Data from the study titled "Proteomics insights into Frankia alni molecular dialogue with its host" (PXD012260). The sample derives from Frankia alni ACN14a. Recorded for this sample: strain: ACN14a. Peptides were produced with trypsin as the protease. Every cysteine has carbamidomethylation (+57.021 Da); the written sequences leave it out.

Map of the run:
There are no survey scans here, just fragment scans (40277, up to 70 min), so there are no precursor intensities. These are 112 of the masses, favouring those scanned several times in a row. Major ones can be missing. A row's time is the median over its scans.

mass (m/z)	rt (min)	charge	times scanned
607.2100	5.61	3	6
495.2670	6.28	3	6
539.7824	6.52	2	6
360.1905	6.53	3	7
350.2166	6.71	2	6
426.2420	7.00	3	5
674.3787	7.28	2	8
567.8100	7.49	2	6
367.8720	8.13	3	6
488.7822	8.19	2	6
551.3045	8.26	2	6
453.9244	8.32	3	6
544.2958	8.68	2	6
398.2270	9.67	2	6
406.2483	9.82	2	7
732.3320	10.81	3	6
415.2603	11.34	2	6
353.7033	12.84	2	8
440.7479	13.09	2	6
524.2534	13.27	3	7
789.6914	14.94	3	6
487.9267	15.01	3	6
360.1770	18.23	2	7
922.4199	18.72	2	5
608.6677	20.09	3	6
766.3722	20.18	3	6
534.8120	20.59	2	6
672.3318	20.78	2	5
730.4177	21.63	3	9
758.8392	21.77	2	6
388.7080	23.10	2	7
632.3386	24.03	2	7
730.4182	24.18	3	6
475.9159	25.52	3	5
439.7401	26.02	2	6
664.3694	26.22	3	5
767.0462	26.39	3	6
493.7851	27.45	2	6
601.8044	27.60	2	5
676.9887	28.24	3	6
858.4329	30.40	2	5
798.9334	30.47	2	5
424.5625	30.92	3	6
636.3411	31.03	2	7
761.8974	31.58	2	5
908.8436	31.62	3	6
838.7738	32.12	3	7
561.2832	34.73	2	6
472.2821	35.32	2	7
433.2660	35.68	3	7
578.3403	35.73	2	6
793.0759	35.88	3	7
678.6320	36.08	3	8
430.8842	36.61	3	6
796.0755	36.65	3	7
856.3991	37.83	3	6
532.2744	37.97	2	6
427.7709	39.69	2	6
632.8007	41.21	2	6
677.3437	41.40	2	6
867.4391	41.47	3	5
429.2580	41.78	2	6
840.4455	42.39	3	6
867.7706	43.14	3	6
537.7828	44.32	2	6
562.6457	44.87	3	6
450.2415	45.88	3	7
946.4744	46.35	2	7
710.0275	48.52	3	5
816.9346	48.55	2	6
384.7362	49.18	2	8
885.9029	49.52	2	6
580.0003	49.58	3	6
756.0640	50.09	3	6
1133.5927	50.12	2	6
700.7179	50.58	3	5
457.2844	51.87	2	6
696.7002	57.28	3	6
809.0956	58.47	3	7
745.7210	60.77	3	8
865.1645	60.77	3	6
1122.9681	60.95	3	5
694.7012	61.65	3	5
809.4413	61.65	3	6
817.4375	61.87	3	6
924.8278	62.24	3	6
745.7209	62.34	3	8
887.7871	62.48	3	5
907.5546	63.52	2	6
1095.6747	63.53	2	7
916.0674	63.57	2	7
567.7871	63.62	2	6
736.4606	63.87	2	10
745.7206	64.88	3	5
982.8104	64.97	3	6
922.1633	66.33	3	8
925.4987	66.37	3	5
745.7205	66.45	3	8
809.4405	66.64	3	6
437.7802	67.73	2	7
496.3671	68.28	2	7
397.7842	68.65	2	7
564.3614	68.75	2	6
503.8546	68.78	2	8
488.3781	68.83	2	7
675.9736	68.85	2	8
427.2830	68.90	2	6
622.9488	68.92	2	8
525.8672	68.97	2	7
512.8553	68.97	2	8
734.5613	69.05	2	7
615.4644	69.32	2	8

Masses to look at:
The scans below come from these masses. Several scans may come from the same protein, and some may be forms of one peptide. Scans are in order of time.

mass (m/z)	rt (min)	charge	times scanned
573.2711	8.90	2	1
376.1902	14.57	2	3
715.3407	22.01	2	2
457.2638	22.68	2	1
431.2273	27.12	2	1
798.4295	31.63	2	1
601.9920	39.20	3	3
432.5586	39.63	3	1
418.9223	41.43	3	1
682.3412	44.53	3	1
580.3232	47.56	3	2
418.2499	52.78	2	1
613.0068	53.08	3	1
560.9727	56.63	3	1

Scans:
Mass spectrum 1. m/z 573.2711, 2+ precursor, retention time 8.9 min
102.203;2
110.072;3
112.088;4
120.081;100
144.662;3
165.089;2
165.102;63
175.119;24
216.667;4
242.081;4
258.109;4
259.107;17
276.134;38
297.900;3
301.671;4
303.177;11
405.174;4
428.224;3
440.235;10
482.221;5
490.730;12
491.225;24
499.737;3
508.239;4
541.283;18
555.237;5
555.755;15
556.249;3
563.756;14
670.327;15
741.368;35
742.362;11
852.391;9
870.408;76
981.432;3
Annotated peaks: 175.119 -> y1 +R, 303.177 -> y2 +Q, 440.235 -> y3 +H, 541.283 -> y4 +T, 670.327 -> y5 +E, 741.368 -> y6 +A, 870.408 -> y7 +E, 499.737 -> y8²⁺ +Q, 276.134 -> b2 +FQ, 405.174 -> b3 +E, 852.391 -> y7-H2O, 981.432 -> y8-NH3, 490.730 -> y8-H2O²⁺, 491.225 -> y8-NH3²⁺, 259.107 -> b2-NH3, 258.109 -> internal QE, 110.072 -> immonium H, 112.088 -> immonium R-NH3, 120.081 -> immonium F
Peptide call: FQEAETHQR (prob. 99%)
Protein: Uncharacterized protein (FRAAL5636, Q0RE43)

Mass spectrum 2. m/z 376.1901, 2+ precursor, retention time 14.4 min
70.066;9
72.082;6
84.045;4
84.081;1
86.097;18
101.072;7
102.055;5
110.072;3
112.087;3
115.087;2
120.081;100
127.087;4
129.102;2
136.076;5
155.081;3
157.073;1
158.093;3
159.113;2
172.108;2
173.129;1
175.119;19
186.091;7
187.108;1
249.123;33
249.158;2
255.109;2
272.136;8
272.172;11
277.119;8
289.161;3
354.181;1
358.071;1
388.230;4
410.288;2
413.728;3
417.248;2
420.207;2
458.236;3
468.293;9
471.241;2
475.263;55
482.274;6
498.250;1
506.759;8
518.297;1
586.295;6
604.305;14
Annotated peaks: 175.119 -> y1 +R, 475.263 -> y5, 604.305 -> y6 +E, 277.119 -> b2 +FE, 158.093 -> y1-NH3, 458.236 -> y5-NH3, 586.295 -> y6-H2O, 249.123 -> a2, 159.113 -> internal VS-CO, 187.108 -> internal VS, 72.082 -> immonium V, 84.045 -> immonium E-H2O, 102.055 -> immonium E, 112.087 -> immonium R-NH3, 120.081 -> immonium F
Peptide call: FEGVSGR (prob. 35%)
Protein: Uncharacterized protein (FRAAL5636, Q0RE43), if the peptide is right

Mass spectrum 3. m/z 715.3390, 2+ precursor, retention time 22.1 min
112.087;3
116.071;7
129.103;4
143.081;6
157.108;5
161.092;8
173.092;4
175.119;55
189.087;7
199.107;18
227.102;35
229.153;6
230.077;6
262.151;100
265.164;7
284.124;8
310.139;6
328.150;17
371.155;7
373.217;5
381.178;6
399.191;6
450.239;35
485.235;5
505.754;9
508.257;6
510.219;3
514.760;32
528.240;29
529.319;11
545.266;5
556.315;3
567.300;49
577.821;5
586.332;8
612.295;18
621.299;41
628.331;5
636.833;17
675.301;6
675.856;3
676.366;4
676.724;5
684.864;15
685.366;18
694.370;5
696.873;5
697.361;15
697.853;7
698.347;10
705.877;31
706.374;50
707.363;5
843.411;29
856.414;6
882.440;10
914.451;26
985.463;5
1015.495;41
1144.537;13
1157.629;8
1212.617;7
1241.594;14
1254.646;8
Annotated peaks: 175.119 -> y1 +R, 567.300 -> y5, 843.411 -> y7 +EF, 914.451 -> y8 +A, 1015.495 -> y9 +T, 1144.537 -> y10 +E, 1241.594 -> y11 +P, 621.299 -> y11²⁺, 189.087 -> b2 +ST, 157.108 -> y1-H2O, 612.295 -> y11-H2O²⁺, 161.092 -> a2, 310.139 -> internal TPE-H2O, 328.150 -> internal TPE, 675.301 -> internal PETAEF, 112.087 -> immonium R-NH3
Peptide call: STPETAEFPASHR (prob. 99%)
Protein: Oxidoreductase (FRAAL2477, Q0RMX0)

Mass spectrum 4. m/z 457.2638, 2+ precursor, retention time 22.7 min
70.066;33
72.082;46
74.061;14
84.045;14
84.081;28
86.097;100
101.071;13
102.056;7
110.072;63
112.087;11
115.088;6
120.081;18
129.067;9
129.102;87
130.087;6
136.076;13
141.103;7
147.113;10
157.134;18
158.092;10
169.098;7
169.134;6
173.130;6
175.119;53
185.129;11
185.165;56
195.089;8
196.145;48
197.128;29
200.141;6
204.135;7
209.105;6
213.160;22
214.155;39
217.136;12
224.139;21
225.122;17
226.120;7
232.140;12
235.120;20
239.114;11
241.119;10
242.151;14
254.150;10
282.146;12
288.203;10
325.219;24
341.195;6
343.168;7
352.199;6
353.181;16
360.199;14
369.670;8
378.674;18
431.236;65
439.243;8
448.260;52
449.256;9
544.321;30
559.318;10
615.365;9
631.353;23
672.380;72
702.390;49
Annotated peaks: 175.119 -> y1 +R, 232.140 -> y2 +G, 360.199 -> y3 +Q, 431.236 -> y4 +A, 544.321 -> y5 +I, 672.380 -> y7 +GA, 242.151 -> b2 +QL, 158.092 -> y1-NH3, 224.139 -> b2-H2O, 225.122 -> b2-NH3, 282.146 -> b3-NH3, 352.199 -> b4-H2O, 353.181 -> b4-NH3, 101.071 -> a1, 214.155 -> a2, 448.260 -> parent-H2O²⁺, 129.067 -> internal GA, 157.134 -> internal AI-CO, 185.129 -> internal AI, 84.045 -> immonium Q-NH3, 86.097 -> immonium L/I, 112.087 -> immonium R-NH3
Peptide call: QLGAIAQGR (prob. 99%)
Protein: Uncharacterized protein (FRAAL5636, Q0RE43)

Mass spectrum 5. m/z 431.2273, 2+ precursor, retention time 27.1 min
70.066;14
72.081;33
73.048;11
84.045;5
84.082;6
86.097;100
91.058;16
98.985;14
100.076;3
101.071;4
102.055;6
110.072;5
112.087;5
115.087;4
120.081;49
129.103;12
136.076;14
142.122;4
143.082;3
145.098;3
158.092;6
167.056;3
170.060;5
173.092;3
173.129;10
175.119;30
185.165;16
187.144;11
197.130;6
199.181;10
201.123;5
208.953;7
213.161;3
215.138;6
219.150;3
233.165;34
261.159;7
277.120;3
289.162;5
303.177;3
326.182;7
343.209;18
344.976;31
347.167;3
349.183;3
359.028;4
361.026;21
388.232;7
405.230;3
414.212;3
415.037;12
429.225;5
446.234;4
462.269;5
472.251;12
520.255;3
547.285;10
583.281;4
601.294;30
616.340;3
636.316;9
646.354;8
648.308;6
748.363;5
Annotated peaks: 175.119 -> y1 +R, 343.209 -> y3 +PA, 472.251 -> y4 +E, 601.294 -> y5 +E, 748.363 -> y6 +F, 261.159 -> b2 +LF, 158.092 -> y1-NH3, 326.182 -> y3-NH3, 583.281 -> y5-H2O, 233.165 -> a2, 277.120 -> internal FE, 70.066 -> immonium P, 84.045 -> immonium E-H2O, 86.097 -> immonium L/I, 102.055 -> immonium E, 112.087 -> immonium R-NH3, 120.081 -> immonium F
Peptide call: LFEEPAR (prob. 99%)
Protein: Uncharacterized protein (FRAAL5636, Q0RE43)

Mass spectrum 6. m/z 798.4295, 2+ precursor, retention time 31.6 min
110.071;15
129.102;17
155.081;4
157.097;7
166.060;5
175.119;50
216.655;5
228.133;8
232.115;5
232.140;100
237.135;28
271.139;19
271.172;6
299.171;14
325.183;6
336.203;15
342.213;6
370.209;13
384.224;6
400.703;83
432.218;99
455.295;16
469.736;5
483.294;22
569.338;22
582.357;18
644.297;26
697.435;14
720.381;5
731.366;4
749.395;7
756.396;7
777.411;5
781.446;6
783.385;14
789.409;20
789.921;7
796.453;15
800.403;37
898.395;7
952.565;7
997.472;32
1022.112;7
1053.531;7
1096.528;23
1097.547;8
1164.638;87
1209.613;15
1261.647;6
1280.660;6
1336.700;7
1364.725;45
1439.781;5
Annotated peaks: 175.119 -> y1 +R, 232.140 -> y2 +G, 432.218 -> y4 +AE, 644.297 -> y6 +PD, 800.403 -> y7 +R, 1439.781 -> y14, 720.381 -> y14²⁺, 157.097 -> b2 +VG, 228.133 -> b3 +A, 299.171 -> b4 +A, 370.209 -> b5 +A, 483.294 -> b6 +L, 582.357 -> b7 +V, 796.453 -> b9 +VD, 952.565 -> b10 +R, 1164.638 -> b12 +PD, 1364.725 -> b14 +AE, 783.385 -> y7-NH3, 898.395 -> y8-NH3, 997.472 -> y9-NH3, 1096.528 -> y10-NH3, 1209.613 -> y11-NH3, 1280.660 -> y12-NH3, 129.102 -> a2, 342.213 -> a5, 455.295 -> a6, 789.409 -> parent-H2O²⁺, 789.921 -> parent-NH3²⁺, 271.139 -> internal GAAA
Peptide call: VGAAALVVDRPDAEGR (prob. 99%)
Protein: Cytidine deaminase (cdd, Q0RRG4)

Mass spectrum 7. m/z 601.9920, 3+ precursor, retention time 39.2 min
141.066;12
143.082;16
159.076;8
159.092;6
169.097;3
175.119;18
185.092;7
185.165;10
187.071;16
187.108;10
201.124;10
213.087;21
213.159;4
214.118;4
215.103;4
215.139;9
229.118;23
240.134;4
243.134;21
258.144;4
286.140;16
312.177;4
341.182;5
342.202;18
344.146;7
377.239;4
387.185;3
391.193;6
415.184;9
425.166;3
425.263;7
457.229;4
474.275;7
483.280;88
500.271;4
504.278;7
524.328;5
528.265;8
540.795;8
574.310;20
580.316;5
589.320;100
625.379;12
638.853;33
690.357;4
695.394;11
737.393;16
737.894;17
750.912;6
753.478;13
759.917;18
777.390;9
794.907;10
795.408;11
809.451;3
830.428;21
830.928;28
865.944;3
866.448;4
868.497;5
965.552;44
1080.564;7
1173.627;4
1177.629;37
Annotated peaks: 175.119 -> y1 +R, 312.177 -> y2 +H, 425.263 -> y3 +L, 524.328 -> y4 +V, 625.379 -> y5 +T, 753.478 -> y6 +K, 377.239 -> y6²⁺, 868.497 -> y7 +D, 965.552 -> y8 +P, 483.280 -> y8²⁺, 540.795 -> y9²⁺ +D, 1177.629 -> y10 +P, 589.320 -> y10²⁺, 638.853 -> y11²⁺ +V, 695.394 -> y12²⁺ +L, 759.917 -> y13²⁺ +E, 809.451 -> y14²⁺ +V, 187.071 -> b2 +AD, 286.140 -> b3 +V, 415.184 -> b4 +E, 528.265 -> b5 +L, 690.357 -> b13²⁺, 474.275 -> y8-H2O²⁺, 580.316 -> y10-H2O²⁺, 750.912 -> y13-H2O²⁺, 737.894 -> b14-H2O²⁺, 159.076 -> a2, 258.144 -> a3, 387.185 -> a4, 500.271 -> a5, 185.092 -> internal PD-CO, 185.165 -> internal LV-CO, 187.108 -> internal DV-CO, 201.124 -> internal TV, 213.087 -> internal PD, 213.159 -> internal LV, 215.103 -> internal DV, 215.139 -> internal EL-CO, 229.118 -> internal VE, 243.134 -> internal EL, 341.182 -> internal PDK, 342.202 -> internal VEL, 344.146 -> internal DVE, 425.166 -> internal PDPD, 457.229 -> internal DVEL
Peptide call: ADVELVPDPDKTVLHR (prob. 99%)
Protein: Oxidoreductase (FRAAL2477, Q0RMX0)

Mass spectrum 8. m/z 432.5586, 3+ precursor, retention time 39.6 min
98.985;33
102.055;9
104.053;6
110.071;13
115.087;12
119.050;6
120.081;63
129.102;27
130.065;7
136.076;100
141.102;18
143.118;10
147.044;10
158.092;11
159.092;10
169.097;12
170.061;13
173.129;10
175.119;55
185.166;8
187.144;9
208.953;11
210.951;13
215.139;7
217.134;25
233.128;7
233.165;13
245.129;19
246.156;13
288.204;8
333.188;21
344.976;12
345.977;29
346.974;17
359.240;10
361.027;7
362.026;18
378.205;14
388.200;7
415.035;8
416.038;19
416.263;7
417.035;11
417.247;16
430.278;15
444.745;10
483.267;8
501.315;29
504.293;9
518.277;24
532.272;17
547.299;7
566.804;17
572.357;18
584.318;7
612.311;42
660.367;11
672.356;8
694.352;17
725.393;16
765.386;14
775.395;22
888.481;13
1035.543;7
Annotated peaks: 175.119 -> y1 +R, 417.247 -> y3 +LE, 532.272 -> y4 +D, 660.367 -> y5 +K, 775.395 -> y6 +D, 388.200 -> y6²⁺, 888.481 -> y7 +L, 444.745 -> y7²⁺, 1035.543 -> y8 +F, 518.277 -> y8²⁺, 566.804 -> y9²⁺ +P, 378.205 -> y9³⁺, 158.092 -> y1-NH3, 233.128 -> a2, 102.055 -> immonium E, 120.081 -> immonium F, 136.076 -> immonium Y
Peptide call: YPFLDKDLER (prob. 99%)
Protein: Uncharacterized protein (FRAAL5636, Q0RE43)

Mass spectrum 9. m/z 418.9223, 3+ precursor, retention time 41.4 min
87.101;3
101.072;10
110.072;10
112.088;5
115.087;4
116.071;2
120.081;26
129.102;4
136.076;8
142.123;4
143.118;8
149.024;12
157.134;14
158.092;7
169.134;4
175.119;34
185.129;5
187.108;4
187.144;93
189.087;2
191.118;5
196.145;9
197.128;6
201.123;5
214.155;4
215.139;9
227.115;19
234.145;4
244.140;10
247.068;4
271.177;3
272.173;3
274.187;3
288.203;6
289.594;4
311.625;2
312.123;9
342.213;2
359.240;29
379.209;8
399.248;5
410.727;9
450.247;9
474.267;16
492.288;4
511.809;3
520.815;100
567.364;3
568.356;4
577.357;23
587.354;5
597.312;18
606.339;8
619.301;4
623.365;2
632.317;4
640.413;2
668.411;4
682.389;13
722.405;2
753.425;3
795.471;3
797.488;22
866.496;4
Annotated peaks: 175.119 -> y1 +R, 288.203 -> y2 +L, 359.240 -> y3 +A, 474.267 -> y4 +D, 587.354 -> y5 +L, 797.488 -> y7 +PL, 399.248 -> y7²⁺, 520.815 -> y9²⁺ +SR, 577.357 -> y10²⁺ +L, 215.139 -> b2 +TL, 668.411 -> b6, 158.092 -> y1-NH3, 271.177 -> y2-NH3, 342.213 -> y3-NH3, 511.809 -> y9-H2O²⁺, 568.356 -> y10-H2O²⁺, 197.128 -> b2-H2O, 187.144 -> a2, 640.413 -> a6, 157.134 -> internal AL-CO, 185.129 -> internal AL, 201.123 -> internal LS, 244.140 -> internal SR, 112.088 -> immonium R-NH3
Peptide call: TLSRPLLDALR (prob. 99%)
Protein: Uncharacterized protein (FRAAL5636, Q0RE43)

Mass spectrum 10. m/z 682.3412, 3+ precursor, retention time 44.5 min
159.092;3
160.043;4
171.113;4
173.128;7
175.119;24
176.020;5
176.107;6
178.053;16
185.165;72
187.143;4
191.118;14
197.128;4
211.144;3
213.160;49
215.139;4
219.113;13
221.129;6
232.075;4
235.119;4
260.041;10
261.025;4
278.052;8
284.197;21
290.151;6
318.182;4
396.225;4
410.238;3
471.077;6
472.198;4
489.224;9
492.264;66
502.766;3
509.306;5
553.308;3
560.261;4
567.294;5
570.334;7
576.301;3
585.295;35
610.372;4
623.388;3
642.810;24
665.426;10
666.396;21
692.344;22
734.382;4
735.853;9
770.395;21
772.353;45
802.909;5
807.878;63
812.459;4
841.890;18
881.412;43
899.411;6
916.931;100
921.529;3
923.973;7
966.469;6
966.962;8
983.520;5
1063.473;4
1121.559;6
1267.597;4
Annotated peaks: 175.119 -> y1 +R, 489.224 -> y4 +PCG, 560.261 -> y5 +A, 770.395 -> y7 +PL, 983.520 -> y9 +GR, 492.264 -> y9²⁺, 585.295 -> y11²⁺ +AD, 642.810 -> y12²⁺ +D, 692.344 -> y13²⁺ +V, 772.353 -> y14²⁺ +C, 807.878 -> y15²⁺ +A, 881.412 -> y16²⁺ +F, 916.931 -> y17²⁺ +A, 966.469 -> y18²⁺ +V, 213.160 -> b2 +LV, 284.197 -> b3 +A, 472.198 -> y4-NH3, 1267.597 -> y12-NH3, 734.382 -> b14-H2O²⁺, 185.165 -> a2, 171.113 -> internal VA, 191.118 -> internal AF-CO, 211.144 -> internal PL, 219.113 -> internal AF, 232.075 -> internal AC, 290.151 -> internal AFA, 318.182 -> internal VAF, 966.962 -> y18²⁺ iso1
Peptide call: LVAFACVDADGRPLAPCGR (prob. 99%)
Protein: Cytidine deaminase (cdd, Q0RRG4)

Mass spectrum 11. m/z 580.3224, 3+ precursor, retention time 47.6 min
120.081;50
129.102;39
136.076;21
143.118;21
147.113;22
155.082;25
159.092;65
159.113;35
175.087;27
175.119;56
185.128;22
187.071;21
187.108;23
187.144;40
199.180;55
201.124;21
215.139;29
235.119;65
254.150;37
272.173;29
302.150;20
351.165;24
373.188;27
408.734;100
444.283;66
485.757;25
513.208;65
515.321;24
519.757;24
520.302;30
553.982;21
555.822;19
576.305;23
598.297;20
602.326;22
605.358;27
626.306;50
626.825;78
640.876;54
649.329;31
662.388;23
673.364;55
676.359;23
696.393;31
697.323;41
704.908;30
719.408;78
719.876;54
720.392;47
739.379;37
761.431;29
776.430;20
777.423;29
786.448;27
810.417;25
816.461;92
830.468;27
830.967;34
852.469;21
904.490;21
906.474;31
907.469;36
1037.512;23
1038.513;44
Annotated peaks: 147.113 -> y1 +K, 444.283 -> y4 +PTV, 515.321 -> y5 +A, 662.388 -> y6 +F, 719.408 -> y7 +G, 816.461 -> y8 +P, 408.734 -> y8²⁺, 739.379 -> b6, 852.469 -> b7 +I, 129.102 -> y1-H2O, 199.180 -> a2, 302.150 -> internal PGF, 373.188 -> internal APGF, 513.208 -> internal PHYD, 120.081 -> immonium F, 136.076 -> immonium Y
Peptide call: LIPHYDIAPGFAPTVK (prob. 99%)
Protein: Cytochrome P450 (FRAAL3363, Q0RKF1)
Likely interfering peptide: EGISVTLMEKETFPR (3+, m/z 579.63): 175.119 -> y1, 187.071 -> b2, 272.173 -> y2, 649.329 -> y5, 777.423 -> y6, 906.474 -> y7, 1037.512 -> y8

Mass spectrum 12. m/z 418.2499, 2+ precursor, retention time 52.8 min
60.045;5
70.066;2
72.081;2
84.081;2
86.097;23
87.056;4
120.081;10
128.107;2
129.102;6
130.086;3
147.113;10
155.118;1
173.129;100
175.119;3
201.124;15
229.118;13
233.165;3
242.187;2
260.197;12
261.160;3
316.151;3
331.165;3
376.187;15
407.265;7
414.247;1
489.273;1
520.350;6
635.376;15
Annotated peaks: 147.113 -> y1 +K, 260.197 -> y2 +L, 407.265 -> y3 +F, 520.350 -> y4 +L, 635.376 -> y5 +D, 201.124 -> b2 +SL, 316.151 -> b3 +D, 129.102 -> y1-H2O, 130.086 -> y1-NH3, 242.187 -> y2-H2O, 60.045 -> a1, 173.129 -> a2, 229.118 -> internal LD, 233.165 -> internal LF-CO, 261.160 -> internal LF, 376.187 -> internal DLF, 489.273 -> internal LDLF, 84.081 -> immonium K-NH3, 86.097 -> immonium L/I, 120.081 -> immonium F
Peptide call: SLDLFLK (prob. 99%)
Protein: Uncharacterized protein (FRAAL5636, Q0RE43)

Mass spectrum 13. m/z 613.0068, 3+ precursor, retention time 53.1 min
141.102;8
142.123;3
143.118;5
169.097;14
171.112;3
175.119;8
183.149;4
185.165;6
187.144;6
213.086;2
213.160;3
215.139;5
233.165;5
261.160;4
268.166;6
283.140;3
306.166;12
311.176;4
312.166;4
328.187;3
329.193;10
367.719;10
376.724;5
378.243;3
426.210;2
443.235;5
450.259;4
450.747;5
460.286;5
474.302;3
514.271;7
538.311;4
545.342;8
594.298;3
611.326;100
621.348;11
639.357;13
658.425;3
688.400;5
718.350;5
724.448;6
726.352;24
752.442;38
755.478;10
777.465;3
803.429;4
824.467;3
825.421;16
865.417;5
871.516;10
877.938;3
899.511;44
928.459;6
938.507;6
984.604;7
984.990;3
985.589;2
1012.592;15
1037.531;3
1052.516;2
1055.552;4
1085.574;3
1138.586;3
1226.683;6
Annotated peaks: 175.119 -> y1 +R, 329.193 -> y3 +PG, 443.235 -> y4 +N, 514.271 -> y5 +A, 611.326 -> y6 +P, 306.166 -> y6²⁺, 726.352 -> y7 +D, 825.421 -> y8 +V, 938.507 -> y9 +L, 1085.574 -> y10 +F, 538.311 -> b5, 639.357 -> b6 +T, 752.442 -> b7 +L, 376.724 -> b7²⁺, 899.511 -> b8 +F, 450.259 -> b8²⁺, 1012.592 -> b9 +L, 1226.683 -> b11 +VD, 312.166 -> y3-NH3, 426.210 -> y4-NH3, 594.298 -> y6-NH3, 621.348 -> b6-H2O, 311.176 -> b6-H2O²⁺, 367.719 -> b7-H2O²⁺, 724.448 -> a7, 871.516 -> a8, 984.604 -> a9, 141.102 -> internal PA-CO, 143.118 -> internal VA-CO, 169.097 -> internal PA, 171.112 -> internal VA, 185.165 -> internal LV-CO, 187.144 -> internal TL-CO, 213.086 -> internal DP, 213.160 -> internal LV, 215.139 -> internal TL, 233.165 -> internal LF-CO, 261.160 -> internal LF, 268.166 -> internal PVA, 283.140 -> internal PAN, 328.187 -> internal LVD
Peptide call: RNPVATLFLVDPANPGR (prob. 99%)
Protein: Oxidoreductase (FRAAL2477, Q0RMX0)

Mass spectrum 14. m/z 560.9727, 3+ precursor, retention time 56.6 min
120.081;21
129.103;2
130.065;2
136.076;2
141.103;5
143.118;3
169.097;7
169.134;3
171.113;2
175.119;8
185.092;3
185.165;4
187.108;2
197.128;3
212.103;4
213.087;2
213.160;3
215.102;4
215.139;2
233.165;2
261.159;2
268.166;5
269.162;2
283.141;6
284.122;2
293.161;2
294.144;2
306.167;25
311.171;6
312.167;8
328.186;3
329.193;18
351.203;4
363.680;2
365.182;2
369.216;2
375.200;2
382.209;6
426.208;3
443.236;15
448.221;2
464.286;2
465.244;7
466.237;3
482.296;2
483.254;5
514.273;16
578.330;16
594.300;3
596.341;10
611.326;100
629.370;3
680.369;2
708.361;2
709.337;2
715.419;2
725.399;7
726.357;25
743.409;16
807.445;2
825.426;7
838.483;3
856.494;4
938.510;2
Compared with scan 13, the neutral mass is about 156.10 Da lighter. Shared peaks include scan 13's y3, y4, y5, y6, y6²⁺, y7, y8 and y9. Moved by the same mass: that scan's b5 to 382.209 (b4 here), b6 to 483.254 (b5 here), b7 to 596.341 (b6 here), b8 to 743.409 (b7 here), b9 to 856.494 (b8 here).
Annotated peaks: 175.119 -> y1 +R, 329.193 -> y3 +PG, 443.236 -> y4 +N, 514.273 -> y5 +A, 611.326 -> y6 +P, 306.167 -> y6²⁺, 726.357 -> y7 +D, 363.680 -> y7²⁺, 825.426 -> y8 +V, 938.510 -> y9 +L, 212.103 -> b2 +NP, 311.171 -> b3 +V, 382.209 -> b4 +A, 483.254 -> b5 +T, 596.341 -> b6 +L, 743.409 -> b7 +F, 856.494 -> b8 +L, 312.167 -> y3-NH3, 426.208 -> y4-NH3, 594.300 -> y6-NH3, 293.161 -> b3-H2O, 294.144 -> b3-NH3, 365.182 -> b4-NH3, 465.244 -> b5-H2O, 578.330 -> b6-H2O, 725.399 -> b7-H2O, 838.483 -> b8-H2O, 715.419 -> a7, 141.103 -> internal PA-CO, 143.118 -> internal VA-CO, 169.097 -> internal PA, 169.134 -> internal PV-CO, 171.113 -> internal VA, 185.092 -> internal DP-CO, 185.165 -> internal LV-CO, 187.108 -> internal VD-CO, 197.128 -> internal PV, 213.087 -> internal DP, 213.160 -> internal LV, 215.102 -> internal VD, 215.139 -> internal TL, 233.165 -> internal LF-CO, 261.159 -> internal LF, 268.166 -> internal PVA, 283.141 -> internal PAN, 328.186 -> internal LVD, 369.216 -> internal PVAT, 482.296 -> internal PVATL, 629.370 -> internal PVATLF, 120.081 -> immonium F
Peptide call: NPVATLFLVDPANPGR (prob. 99%)
Protein: Oxidoreductase (FRAAL2477, Q0RMX0)

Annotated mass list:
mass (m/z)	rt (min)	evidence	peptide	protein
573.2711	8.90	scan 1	FQEAETHQR	Uncharacterized protein (Q0RE43)
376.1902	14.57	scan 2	FEGVSGR (only a guess)	Uncharacterized protein (Q0RE43), if the peptide is right
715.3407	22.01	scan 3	STPETAEFPASHR	Oxidoreductase (Q0RMX0)
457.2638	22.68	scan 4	QLGAIAQGR	Uncharacterized protein (Q0RE43)
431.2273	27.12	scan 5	LFEEPAR	Uncharacterized protein (Q0RE43)
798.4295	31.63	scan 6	VGAAALVVDRPDAEGR	cdd
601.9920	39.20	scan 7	ADVELVPDPDKTVLHR	Oxidoreductase (Q0RMX0)
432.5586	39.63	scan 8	YPFLDKDLER	Uncharacterized protein (Q0RE43)
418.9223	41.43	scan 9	TLSRPLLDALR	Uncharacterized protein (Q0RE43)
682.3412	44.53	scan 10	LVAFACVDADGRPLAPCGR	cdd
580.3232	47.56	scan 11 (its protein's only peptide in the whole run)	LIPHYDIAPGFAPTVK	Cytochrome P450 (Q0RKF1) (rests on one peptide)
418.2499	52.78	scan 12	SLDLFLK	Uncharacterized protein (Q0RE43)
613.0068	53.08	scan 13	RNPVATLFLVDPANPGR	Oxidoreductase (Q0RMX0)
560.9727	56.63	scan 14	NPVATLFLVDPANPGR	Oxidoreductase (Q0RMX0)

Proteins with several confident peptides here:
- Scans 1, 4, 5, 8, 9 and 12: 6 peptides of Uncharacterized protein (FRAAL5636, Q0RE43). These scans cover residues 70-79, 188-198, 375-381, 1175-1183, 1186-1194 and 1316-1322 of its 1345 residues. Scan 2 may belong here too.
- Scans 3, 7, 13 and 14: 4 peptides of Oxidoreductase (FRAAL2477, Q0RMX0). These scans cover residues 81-93, 143-159 and 165-180 of its 213 residues.
- Scans 6 and 10: 2 peptides of Cytidine deaminase (cdd, Q0RRG4). These scans cover residues 44-59 and 100-118 of its 198 residues.